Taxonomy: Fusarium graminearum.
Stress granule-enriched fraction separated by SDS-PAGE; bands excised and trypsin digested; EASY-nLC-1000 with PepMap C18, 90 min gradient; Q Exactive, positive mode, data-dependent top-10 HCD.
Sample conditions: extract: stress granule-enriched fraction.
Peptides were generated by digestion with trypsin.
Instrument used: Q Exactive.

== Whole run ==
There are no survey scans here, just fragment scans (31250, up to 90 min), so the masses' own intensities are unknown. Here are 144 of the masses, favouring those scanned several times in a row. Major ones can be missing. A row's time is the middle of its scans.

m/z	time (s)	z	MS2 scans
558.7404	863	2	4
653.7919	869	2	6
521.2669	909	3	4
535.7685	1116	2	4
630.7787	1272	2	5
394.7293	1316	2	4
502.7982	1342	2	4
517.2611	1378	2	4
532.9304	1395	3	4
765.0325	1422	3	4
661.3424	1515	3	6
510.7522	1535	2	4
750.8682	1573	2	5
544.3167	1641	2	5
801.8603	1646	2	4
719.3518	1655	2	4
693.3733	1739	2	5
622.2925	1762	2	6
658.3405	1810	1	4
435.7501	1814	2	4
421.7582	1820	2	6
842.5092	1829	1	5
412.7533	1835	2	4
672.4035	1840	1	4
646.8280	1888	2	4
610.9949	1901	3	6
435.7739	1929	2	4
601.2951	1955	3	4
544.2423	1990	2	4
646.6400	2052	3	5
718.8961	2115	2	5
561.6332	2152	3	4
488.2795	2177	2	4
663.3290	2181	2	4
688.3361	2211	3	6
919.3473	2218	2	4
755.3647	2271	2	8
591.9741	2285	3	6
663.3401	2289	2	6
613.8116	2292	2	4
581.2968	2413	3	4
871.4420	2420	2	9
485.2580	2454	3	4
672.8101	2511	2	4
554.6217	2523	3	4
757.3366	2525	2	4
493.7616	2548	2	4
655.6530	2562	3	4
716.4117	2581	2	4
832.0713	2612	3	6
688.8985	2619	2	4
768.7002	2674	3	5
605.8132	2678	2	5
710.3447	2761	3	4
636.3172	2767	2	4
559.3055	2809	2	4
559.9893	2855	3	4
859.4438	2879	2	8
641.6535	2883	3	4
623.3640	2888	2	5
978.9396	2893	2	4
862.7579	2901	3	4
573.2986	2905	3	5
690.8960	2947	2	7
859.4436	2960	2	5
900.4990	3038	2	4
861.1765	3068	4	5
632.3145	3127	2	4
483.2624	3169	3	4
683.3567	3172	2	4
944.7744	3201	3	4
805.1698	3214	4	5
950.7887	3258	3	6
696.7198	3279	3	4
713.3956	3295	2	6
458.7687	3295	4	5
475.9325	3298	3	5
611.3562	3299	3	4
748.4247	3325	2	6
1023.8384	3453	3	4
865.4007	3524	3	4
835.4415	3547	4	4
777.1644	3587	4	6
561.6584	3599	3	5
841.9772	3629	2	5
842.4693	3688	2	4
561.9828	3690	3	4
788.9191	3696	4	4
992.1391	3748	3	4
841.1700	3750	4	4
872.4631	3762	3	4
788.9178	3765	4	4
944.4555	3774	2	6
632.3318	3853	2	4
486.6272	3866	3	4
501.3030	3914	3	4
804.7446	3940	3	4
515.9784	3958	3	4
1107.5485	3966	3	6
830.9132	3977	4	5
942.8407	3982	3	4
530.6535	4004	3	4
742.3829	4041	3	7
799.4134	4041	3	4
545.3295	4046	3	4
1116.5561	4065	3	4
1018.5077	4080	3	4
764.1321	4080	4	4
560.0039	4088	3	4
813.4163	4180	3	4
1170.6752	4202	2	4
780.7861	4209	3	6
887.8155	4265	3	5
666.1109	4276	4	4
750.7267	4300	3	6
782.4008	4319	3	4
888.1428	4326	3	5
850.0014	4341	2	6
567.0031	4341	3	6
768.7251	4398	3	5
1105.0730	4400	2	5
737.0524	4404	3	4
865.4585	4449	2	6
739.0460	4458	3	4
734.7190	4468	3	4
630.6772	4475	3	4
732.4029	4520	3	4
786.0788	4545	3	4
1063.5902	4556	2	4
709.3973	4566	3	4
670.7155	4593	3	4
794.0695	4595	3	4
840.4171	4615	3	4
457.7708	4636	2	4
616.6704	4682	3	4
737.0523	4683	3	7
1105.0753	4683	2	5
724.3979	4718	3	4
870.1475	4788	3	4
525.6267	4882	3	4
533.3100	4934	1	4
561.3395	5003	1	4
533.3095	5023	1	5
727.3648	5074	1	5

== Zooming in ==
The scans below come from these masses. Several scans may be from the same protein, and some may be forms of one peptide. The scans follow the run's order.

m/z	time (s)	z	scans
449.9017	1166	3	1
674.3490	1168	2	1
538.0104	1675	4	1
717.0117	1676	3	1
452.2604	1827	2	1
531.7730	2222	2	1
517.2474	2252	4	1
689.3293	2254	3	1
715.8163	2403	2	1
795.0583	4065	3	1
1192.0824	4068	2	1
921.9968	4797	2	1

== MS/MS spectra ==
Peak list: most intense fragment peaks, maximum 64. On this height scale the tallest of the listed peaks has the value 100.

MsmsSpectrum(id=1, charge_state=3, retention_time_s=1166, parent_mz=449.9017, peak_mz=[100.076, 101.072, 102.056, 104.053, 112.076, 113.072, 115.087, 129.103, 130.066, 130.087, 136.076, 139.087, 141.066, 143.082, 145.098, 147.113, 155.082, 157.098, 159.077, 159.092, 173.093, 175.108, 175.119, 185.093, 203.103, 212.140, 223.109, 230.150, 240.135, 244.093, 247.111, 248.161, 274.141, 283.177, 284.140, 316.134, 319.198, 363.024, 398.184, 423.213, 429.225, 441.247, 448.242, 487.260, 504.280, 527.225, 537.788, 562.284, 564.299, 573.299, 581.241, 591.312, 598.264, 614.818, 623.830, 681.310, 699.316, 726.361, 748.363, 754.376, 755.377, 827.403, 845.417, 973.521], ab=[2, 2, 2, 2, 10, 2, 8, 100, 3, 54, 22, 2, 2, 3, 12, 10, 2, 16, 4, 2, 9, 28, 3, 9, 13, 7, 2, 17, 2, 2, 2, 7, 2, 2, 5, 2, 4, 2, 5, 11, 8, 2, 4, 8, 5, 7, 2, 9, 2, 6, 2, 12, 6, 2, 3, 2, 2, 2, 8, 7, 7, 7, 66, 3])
Explained peaks:
147.113  y1
248.161  y2
319.198  y3
448.242  y4
562.284  y5
748.363  y6
845.417  y7
423.213  y7 2+
973.521  y8
487.260  y8 2+
537.788  y9 2+
573.299  y10 2+
623.830  y11 2+
203.103  b2
274.141  b3
129.103  y1-H2O
130.087  y1-NH3
230.150  y2-H2O
827.403  y7-H2O
564.299  y10-H2O 2+
614.818  y11-H2O 2+
185.093  b2-H2O
175.108  a2
145.098  int TA-CO
155.082  int TA-H2O
173.093  int TA
244.093  int NE
284.140  int PW
398.184  int PWN
527.225  int PWNE
598.264  int PWNEA
699.316  int PWNEAT
102.056  imm(E)
159.092  imm(W)
Rank 1: TTATKPWNEATK - firm
Source protein: Uncharacterized protein (FUG_LOCUS257747, A0A2H3G442, Gibberella zeae)

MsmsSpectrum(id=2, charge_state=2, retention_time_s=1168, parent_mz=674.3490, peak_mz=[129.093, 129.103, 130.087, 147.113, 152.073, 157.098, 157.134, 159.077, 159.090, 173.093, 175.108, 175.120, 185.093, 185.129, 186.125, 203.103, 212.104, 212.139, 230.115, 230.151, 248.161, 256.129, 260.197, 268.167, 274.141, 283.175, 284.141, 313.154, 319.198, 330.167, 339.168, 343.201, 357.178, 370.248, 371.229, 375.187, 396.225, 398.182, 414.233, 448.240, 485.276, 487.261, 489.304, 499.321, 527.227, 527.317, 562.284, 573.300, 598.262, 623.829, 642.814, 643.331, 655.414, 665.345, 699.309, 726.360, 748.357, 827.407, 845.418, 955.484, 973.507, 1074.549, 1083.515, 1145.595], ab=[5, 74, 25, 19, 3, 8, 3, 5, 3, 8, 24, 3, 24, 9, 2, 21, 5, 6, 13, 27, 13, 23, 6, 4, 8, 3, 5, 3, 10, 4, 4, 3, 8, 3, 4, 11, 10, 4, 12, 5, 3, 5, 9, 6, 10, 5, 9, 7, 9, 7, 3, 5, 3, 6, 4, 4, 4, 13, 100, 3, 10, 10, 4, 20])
Same neutral mass as scan 1, in a different charge state and at about the same time. The peaks in common include scan 1's y4, y5, y6, y7, y8, y8 2+, y10 2+ and y11 2+.
Explained peaks:
147.113  y1
248.161  y2
319.198  y3
448.240  y4
562.284  y5
748.357  y6
845.418  y7
973.507  y8
487.261  y8 2+
1074.549  y9
1145.595  y10
573.300  y10 2+
623.829  y11 2+
203.103  b2
274.141  b3
375.187  b4
129.103  y1-H2O
130.087  y1-NH3
230.151  y2-H2O
827.407  y7-H2O
185.093  b2-H2O
256.129  b3-H2O
357.178  b4-H2O
485.276  b5-H2O
1083.515  b10-NH3
175.108  a2
665.345  precursor-H2O 2+
173.093  int TA
284.141  int PW
398.182  int PWN
527.227  int PWNE
598.262  int PWNEA
699.309  int PWNEAT
159.090  imm(W)
Rank 1: TTATKPWNEATK - firm
Source protein: Uncharacterized protein (FUG_LOCUS257747, A0A2H3G442, Gibberella zeae)

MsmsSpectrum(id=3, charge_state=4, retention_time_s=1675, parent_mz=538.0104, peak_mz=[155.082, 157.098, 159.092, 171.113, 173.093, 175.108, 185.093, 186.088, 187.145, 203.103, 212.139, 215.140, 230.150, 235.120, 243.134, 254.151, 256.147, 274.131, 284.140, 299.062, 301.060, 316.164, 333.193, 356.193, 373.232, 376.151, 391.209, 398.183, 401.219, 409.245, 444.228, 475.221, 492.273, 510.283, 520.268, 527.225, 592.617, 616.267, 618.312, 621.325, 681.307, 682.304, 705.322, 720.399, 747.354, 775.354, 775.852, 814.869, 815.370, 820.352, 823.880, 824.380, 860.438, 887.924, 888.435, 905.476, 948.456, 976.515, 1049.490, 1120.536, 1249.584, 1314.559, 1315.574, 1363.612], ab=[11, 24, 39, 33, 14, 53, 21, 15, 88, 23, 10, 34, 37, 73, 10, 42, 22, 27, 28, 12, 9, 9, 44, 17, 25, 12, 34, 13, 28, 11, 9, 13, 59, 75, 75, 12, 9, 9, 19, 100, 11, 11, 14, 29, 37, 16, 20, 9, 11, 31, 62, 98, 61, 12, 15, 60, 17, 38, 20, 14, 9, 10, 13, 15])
Against scan 2, the neutral mass is about 801.33 Da heavier. The peaks in common include scan 2's b2. Moved by the same mass: scan 2's y1 to 948.456 (y7 here), y2 to 1049.490 (y8 here), y3 to 1120.536 (y9 here), y4 to 1249.584 (y10 here), y5 to 1363.612 (y11 here).
Explained peaks:
333.193  y2
705.322  y5
820.352  y6
948.456  y7
1049.490  y8
1120.536  y9
1249.584  y10
1363.612  y11
682.304  y11 2+
775.354  y12 2+
823.880  y13 2+
887.924  y14 2+
203.103  b2
316.164  y2-NH3
444.228  y3-H2O
814.869  y13-H2O 2+
815.370  y13-NH3 2+
185.093  b2-H2O
175.108  a2
398.183  int PWN
527.225  int PWNE
159.092  imm(W)
775.852  y12 2+ isotope
824.380  y13 2+ isotope
Rank 1: TTATKPWNEATKDNEEWK - firm
Source protein: Uncharacterized protein (FUG_LOCUS257747, A0A2H3G442, Gibberella zeae)
Probable second peptide in the scan: VAGQVPDYVK (2+), giving b2 171.113, b4 356.193, y3 409.245, y5 621.325, y6 720.399, y8 905.476, y9 976.515

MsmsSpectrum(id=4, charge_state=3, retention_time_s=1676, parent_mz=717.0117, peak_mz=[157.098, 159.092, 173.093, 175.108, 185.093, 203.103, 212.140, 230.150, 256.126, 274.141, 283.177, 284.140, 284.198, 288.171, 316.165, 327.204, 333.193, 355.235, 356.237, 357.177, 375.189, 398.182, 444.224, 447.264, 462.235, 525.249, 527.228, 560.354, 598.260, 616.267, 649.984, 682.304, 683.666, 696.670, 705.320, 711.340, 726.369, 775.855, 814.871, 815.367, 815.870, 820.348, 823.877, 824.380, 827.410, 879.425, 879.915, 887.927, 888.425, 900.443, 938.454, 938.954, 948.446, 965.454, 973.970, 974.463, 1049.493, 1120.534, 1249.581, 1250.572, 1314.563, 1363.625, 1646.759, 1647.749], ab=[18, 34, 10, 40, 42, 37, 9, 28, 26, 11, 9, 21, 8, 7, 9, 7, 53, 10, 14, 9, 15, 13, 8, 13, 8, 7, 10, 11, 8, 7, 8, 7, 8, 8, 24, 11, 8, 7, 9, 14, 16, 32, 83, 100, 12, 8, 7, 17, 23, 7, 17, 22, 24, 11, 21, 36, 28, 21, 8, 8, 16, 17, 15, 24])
The same neutral mass as scan 3, in a different charge state and at about the same time. Recurring here: scan 3's y7, y8, y9, y10, y11, y11 2+, y13 2+ and y14 2+.
Explained peaks:
333.193  y2
462.235  y3
705.320  y5
820.348  y6
948.446  y7
1049.493  y8
525.249  y8 2+
1120.534  y9
1249.581  y10
1363.625  y11
682.304  y11 2+
1646.759  y13
823.877  y13 2+
887.927  y14 2+
938.454  y15 2+
973.970  y16 2+
203.103  b2
274.141  b3
375.189  b4
316.165  y2-NH3
444.224  y3-H2O
814.871  y13-H2O 2+
815.367  y13-NH3 2+
879.425  y14-NH3 2+
965.454  y16-NH3 2+
185.093  b2-H2O
256.126  b3-H2O
357.177  b4-H2O
175.108  a2
711.340  precursor-NH3 3+
173.093  int TA
212.140  int TK-H2O
230.150  int TK
284.140  int PW
327.204  int TKP
398.182  int PWN
527.228  int PWNE
598.260  int PWNEA
159.092  imm(W)
815.870  y13-NH3 2+ isotope
824.380  y13 2+ isotope
888.425  y14 2+ isotope
938.954  y15 2+ isotope
974.463  y16 2+ isotope
1647.749  y13 isotope
Rank 1: TTATKPWNEATKDNEEWK - firm
Source protein: Uncharacterized protein (FUG_LOCUS257747, A0A2H3G442, Gibberella zeae)

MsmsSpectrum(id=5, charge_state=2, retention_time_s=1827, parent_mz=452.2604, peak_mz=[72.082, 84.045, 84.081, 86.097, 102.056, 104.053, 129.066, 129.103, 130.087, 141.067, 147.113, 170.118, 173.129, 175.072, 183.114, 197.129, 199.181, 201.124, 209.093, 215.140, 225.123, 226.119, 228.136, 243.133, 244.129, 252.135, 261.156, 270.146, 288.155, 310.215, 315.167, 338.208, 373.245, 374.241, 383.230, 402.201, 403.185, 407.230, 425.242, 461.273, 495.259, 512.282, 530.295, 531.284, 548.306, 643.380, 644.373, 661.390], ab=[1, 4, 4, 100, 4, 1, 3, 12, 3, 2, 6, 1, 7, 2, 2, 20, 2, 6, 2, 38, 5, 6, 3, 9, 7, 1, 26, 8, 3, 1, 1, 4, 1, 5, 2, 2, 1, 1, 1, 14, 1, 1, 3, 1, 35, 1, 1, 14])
Explained peaks:
147.113  y1
261.156  y2
374.241  y3
461.273  y4
548.306  y5
661.390  y6
243.133  b2
129.103  y1-H2O
130.087  y1-NH3
244.129  y2-NH3
530.295  y5-H2O
531.284  y5-NH3
643.380  y6-H2O
225.123  b2-H2O
338.208  b3-H2O
425.242  b4-H2O
102.056  a1
215.140  a2
173.129  int LS-CO
175.072  int SS
183.114  int LS-H2O
201.124  int LS
228.136  int IN
270.146  int LSS-H2O
288.155  int LSS
315.167  int SIN
402.201  int SSIN
84.045  imm(E-H2O)
84.081  imm(K-NH3)
86.097  imm(L/I)
Rank 1: ELLSSINK - firm
Source protein: Uncharacterized protein (FUG_LOCUS257747, A0A2H3G442, Gibberella zeae)

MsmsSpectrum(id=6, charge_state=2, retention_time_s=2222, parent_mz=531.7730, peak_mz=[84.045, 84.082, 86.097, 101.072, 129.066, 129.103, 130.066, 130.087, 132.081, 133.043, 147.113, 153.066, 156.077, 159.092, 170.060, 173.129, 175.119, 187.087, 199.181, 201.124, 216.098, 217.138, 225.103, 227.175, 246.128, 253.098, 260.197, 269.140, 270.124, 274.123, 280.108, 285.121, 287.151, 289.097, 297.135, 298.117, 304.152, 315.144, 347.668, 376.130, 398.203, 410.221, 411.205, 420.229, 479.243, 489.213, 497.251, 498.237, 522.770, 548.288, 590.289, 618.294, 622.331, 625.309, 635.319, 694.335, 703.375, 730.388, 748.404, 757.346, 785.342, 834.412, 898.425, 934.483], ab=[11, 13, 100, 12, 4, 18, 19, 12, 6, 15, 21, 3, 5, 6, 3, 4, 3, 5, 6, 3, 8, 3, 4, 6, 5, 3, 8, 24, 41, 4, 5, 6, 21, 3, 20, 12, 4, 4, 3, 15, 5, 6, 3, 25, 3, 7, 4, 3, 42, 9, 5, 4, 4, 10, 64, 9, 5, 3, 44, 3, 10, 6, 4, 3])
Explained peaks:
147.113  y1
260.197  y2
420.229  y3
548.288  y4
635.319  y5
748.404  y6
934.483  y7
315.144  b2
129.103  y1-H2O
130.087  y1-NH3
618.294  y5-NH3
730.388  y6-H2O
297.135  b2-H2O
298.117  b2-NH3
410.221  b3-H2O
411.205  b3-NH3
497.251  b4-H2O
498.237  b4-NH3
625.309  b5-H2O
785.342  b6-H2O
898.425  b7-H2O
101.072  a1
287.151  a2
522.770  precursor-H2O 2+
173.129  int LS-CO
201.124  int LS
216.098  int SQ
246.128  int C[Carbamidomethyl]L-CO
274.123  int C[Carbamidomethyl]L
289.097  int QC[Carbamidomethyl]
376.130  int SQC[Carbamidomethyl]
489.213  int LSQC[Carbamidomethyl]
84.045  imm(Q-NH3)
84.082  imm(K-NH3)
86.097  imm(L/I)
133.043  imm(C(cam))
159.092  imm(W)
Rank 1: QWLSQC[Carbamidomethyl]LK - firm
Source protein: Uncharacterized protein (FUG_LOCUS257747, A0A2H3G442, Gibberella zeae)

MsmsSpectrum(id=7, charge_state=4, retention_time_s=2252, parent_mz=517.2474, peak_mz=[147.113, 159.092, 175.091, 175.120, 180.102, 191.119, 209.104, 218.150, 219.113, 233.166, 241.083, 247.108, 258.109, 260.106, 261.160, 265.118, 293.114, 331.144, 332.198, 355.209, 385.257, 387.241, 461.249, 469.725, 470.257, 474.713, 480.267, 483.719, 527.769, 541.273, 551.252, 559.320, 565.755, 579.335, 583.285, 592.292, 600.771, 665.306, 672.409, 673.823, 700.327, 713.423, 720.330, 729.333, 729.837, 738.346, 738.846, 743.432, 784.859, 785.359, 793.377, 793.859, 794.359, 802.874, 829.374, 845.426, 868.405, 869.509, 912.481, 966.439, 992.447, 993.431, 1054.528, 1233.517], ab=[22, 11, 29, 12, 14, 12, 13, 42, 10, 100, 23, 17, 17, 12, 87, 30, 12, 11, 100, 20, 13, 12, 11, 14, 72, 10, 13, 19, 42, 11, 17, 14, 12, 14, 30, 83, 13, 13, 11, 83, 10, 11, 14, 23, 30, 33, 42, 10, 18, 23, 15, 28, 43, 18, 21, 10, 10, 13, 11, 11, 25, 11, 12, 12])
Explained peaks:
147.113  y1
218.150  y2
355.209  y3
541.273  y5
470.257  y8 2+
1054.528  y9
527.769  y9 2+
592.292  y10 2+
673.823  y11 2+
738.346  y12 2+
261.160  b2
332.198  b3
461.249  y8-H2O 2+
583.285  y10-H2O 2+
665.306  y11-NH3 2+
729.333  y12-H2O 2+
729.837  y12-NH3 2+
793.377  y13-H2O 2+
793.859  y13-NH3 2+
233.166  a2
191.119  int FA-CO
209.104  int HA
219.113  int FA
258.109  int QE
260.106  int MQ
265.118  int EY-CO
293.114  int EY
331.144  int AMQ
738.846  y12 2+ isotope
794.359  y13-NH3 2+ isotope
Rank 1: LFAMQEYEDERLGEHAK - firm
Source protein: Uncharacterized protein (FUG_LOCUS257747, A0A2H3G442, Gibberella zeae)

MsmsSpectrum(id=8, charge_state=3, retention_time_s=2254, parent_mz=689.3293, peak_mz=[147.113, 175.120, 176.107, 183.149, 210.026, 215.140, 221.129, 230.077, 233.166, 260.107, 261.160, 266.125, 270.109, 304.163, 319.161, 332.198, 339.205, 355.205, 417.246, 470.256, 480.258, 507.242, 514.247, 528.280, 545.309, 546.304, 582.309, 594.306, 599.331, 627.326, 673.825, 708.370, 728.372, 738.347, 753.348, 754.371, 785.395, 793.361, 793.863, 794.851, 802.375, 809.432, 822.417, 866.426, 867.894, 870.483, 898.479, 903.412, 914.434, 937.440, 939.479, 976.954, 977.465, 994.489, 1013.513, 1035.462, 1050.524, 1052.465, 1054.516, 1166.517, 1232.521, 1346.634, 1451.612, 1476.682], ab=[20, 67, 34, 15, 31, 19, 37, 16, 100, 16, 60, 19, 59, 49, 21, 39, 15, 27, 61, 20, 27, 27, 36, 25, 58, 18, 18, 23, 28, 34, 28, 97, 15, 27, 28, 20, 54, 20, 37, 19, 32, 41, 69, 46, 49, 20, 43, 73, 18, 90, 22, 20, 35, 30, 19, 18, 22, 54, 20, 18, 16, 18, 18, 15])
Same neutral mass as scan 7, in a different charge state and at about the same time. Recurring here: that scan's b2, b3, y1, y3, y8 2+, y11 2+ and y12 2+.
Explained peaks:
147.113  y1
355.205  y3
470.256  y8 2+
1346.634  y11
673.825  y11 2+
738.347  y12 2+
802.375  y13 2+
867.894  y14 2+
903.412  y15 2+
976.954  y16 2+
261.160  b2
332.198  b3
793.361  y13-H2O 2+
793.863  y13-NH3 2+
233.166  a2
Rank 1: LFAMQEYEDERLGEHAK - firm
Source protein: Uncharacterized protein (FUG_LOCUS257747, A0A2H3G442, Gibberella zeae)

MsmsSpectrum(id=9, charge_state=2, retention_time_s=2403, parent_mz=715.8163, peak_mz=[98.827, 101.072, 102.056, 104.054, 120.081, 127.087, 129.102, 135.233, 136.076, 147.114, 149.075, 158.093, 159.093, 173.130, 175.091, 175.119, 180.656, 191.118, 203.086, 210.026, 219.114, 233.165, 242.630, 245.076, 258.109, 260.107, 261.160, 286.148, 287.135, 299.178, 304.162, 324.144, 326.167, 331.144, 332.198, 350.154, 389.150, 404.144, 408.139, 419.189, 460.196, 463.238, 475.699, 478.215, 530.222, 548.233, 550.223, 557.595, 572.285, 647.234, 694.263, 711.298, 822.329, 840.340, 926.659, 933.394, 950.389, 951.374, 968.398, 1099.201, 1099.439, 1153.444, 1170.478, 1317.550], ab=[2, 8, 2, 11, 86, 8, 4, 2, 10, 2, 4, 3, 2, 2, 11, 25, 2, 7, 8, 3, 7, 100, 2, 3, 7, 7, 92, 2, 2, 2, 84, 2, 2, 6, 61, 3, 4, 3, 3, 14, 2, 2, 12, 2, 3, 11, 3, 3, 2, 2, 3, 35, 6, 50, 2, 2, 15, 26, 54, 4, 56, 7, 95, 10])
Relative to scan 7, the neutral mass is about 635.34 Da lighter. Recurring here: that scan's b2 and b3. Moved by the same mass: that scan's y9 to 419.189 (y3 here).
Explained peaks:
175.119  y1
304.162  y2
419.189  y3
548.233  y4
711.298  y5
840.340  y6
968.398  y7
1099.439  y8
550.223  y8 2+
1170.478  y9
1317.550  y10
261.160  b2
332.198  b3
463.238  b4
158.093  y1-NH3
287.135  y2-NH3
530.222  y4-H2O
694.263  y5-NH3
822.329  y6-H2O
950.389  y7-H2O
951.374  y7-NH3
475.699  y7-H2O 2+
1153.444  y9-NH3
233.165  a2
175.091  int AM-CO
191.118  int FA-CO
203.086  int AM
219.114  int FA
245.076  int ED
258.109  int QE
260.107  int MQ
331.144  int AMQ
350.154  int FAM
389.150  int MQE
408.139  int YED
478.215  int FAMQ
101.072  imm(Q)
102.056  imm(E)
104.054  imm(M)
120.081  imm(F)
136.076  imm(Y)
Rank 1: LFAMQEYEDER - firm
Source protein: Uncharacterized protein (FUG_LOCUS257747, A0A2H3G442, Gibberella zeae)

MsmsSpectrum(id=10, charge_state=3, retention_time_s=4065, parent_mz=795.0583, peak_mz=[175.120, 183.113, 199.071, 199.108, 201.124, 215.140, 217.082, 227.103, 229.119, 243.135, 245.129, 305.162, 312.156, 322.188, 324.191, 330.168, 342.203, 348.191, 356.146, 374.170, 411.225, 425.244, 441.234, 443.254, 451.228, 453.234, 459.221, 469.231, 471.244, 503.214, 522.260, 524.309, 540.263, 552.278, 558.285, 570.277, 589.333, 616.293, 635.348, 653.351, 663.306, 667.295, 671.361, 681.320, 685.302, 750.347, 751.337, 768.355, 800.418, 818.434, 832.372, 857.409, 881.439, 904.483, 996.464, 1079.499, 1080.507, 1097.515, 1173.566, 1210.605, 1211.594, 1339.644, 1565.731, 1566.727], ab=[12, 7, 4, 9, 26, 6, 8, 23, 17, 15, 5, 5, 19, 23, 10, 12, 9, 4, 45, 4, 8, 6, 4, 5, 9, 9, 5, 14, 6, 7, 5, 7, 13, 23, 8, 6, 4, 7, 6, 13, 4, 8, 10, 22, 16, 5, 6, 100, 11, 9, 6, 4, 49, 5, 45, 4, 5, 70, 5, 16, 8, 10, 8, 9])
Explained peaks:
175.120  y1
322.188  y2
451.228  y3
552.278  y4
681.320  y5
768.355  y6
881.439  y7
996.464  y8
1097.515  y9
1210.605  y10
1339.644  y11
1565.731  y13
229.119  b2
342.203  b3
471.244  b4
558.285  b5
671.361  b6
818.434  b7
1173.566  b10
305.162  y2-NH3
663.306  y5-H2O
750.347  y6-H2O
751.337  y6-NH3
1079.499  y9-H2O
324.191  b3-H2O
453.234  b4-H2O
540.263  b5-H2O
653.351  b6-H2O
800.418  b7-H2O
201.124  a2
443.254  a4
199.071  int ES-H2O
199.108  int PE-CO
215.140  int IT
217.082  int ES
227.103  int PE
243.135  int LE
245.129  int FP
312.156  int LES-H2O
330.168  int LES
348.191  int SIF
356.146  int PEE
374.170  int FPE
469.231  int PEEI
503.214  int FPEE
570.277  int PEEIT
685.302  int PEEITD
1080.507  y9-H2O isotope
1566.727  y13 isotope
Rank 1: EVLESIFPEEITDISETEFR - firm
Source protein: RWD domain-containing protein (FUG_LOCUS257748, A0A2H3FTN2, Gibberella zeae)

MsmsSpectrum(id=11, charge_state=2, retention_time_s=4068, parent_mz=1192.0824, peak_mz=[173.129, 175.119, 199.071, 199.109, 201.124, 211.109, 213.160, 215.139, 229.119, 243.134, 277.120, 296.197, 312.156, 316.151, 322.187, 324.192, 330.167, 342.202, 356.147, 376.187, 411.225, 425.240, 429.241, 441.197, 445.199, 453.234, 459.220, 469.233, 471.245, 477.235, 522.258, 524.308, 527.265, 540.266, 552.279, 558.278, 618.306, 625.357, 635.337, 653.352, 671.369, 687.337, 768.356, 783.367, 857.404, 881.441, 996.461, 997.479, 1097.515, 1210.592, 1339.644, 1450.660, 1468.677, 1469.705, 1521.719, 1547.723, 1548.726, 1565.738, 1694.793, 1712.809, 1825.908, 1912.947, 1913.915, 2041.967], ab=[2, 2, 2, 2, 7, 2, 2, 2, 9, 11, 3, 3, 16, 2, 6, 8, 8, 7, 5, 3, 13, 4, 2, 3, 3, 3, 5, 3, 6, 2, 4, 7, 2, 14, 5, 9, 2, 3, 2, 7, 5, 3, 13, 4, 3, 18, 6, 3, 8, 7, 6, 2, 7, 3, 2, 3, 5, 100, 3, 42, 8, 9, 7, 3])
The same neutral mass as scan 10, at another charge and at about the same time. Shared peaks include that scan's y4, y6, y7, y8, y9, y10, y11 and y13.
Explained peaks:
175.119  y1
322.187  y2
552.279  y4
768.356  y6
881.441  y7
996.461  y8
1097.515  y9
1210.592  y10
1339.644  y11
1468.677  y12
1565.738  y13
783.367  y13 2+
1712.809  y14
1825.908  y15
1912.947  y16
2041.967  y17
229.119  b2
342.202  b3
471.245  b4
558.278  b5
671.369  b6
1450.660  y12-H2O
1547.723  y13-H2O
1548.726  y13-NH3
1694.793  y14-H2O
211.109  b2-H2O
324.192  b3-H2O
453.234  b4-H2O
540.266  b5-H2O
653.352  b6-H2O
201.124  a2
213.160  int VL
215.139  int IT
243.134  int LE
277.120  int EF
312.156  int LES-H2O
316.151  int DIS
330.167  int LES
356.147  int PEE
469.233  int PEEI
477.235  int ESIF
Rank 1: EVLESIFPEEITDISETEFR - firm
Source protein: RWD domain-containing protein (FUG_LOCUS257748, A0A2H3FTN2, Gibberella zeae)

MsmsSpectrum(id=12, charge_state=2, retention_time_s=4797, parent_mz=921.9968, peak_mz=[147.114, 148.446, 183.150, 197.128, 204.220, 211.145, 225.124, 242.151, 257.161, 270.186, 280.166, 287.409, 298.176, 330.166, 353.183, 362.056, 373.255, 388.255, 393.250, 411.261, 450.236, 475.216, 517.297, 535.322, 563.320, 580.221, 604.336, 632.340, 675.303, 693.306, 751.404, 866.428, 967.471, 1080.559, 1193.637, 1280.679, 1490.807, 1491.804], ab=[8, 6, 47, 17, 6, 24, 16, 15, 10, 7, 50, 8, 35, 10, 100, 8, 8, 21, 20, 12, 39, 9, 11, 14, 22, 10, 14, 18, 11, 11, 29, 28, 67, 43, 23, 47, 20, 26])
Explained peaks: none
Rank 1: no peptide assigned

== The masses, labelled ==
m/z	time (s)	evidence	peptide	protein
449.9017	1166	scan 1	TTATKPWNEATK	Uncharacterized protein (A0A2H3G442)
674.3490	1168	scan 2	TTATKPWNEATK	Uncharacterized protein (A0A2H3G442)
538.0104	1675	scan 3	TTATKPWNEATKDNEEWK	Uncharacterized protein (A0A2H3G442)
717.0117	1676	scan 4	TTATKPWNEATKDNEEWK	Uncharacterized protein (A0A2H3G442)
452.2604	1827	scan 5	ELLSSINK	Uncharacterized protein (A0A2H3G442)
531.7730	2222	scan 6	QWLSQC[Carbamidomethyl]LK	Uncharacterized protein (A0A2H3G442)
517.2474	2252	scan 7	LFAMQEYEDERLGEHAK	Uncharacterized protein (A0A2H3G442)
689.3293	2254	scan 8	LFAMQEYEDERLGEHAK	Uncharacterized protein (A0A2H3G442)
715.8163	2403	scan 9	LFAMQEYEDER	Uncharacterized protein (A0A2H3G442)
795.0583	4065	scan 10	EVLESIFPEEITDISETEFR	RWD domain-containing protein (A0A2H3FTN2)
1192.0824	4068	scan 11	EVLESIFPEEITDISETEFR	RWD domain-containing protein (A0A2H3FTN2)
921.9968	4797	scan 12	not assigned	-

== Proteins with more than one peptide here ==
- Scans 1, 2, 3, 4, 5, 6, 7, 8 and 9: 6 peptides of Uncharacterized protein (FUG_LOCUS257747, A0A2H3G442, Gibberella zeae). These scans cover residues 288-305 and 313-345 of its 375 residues.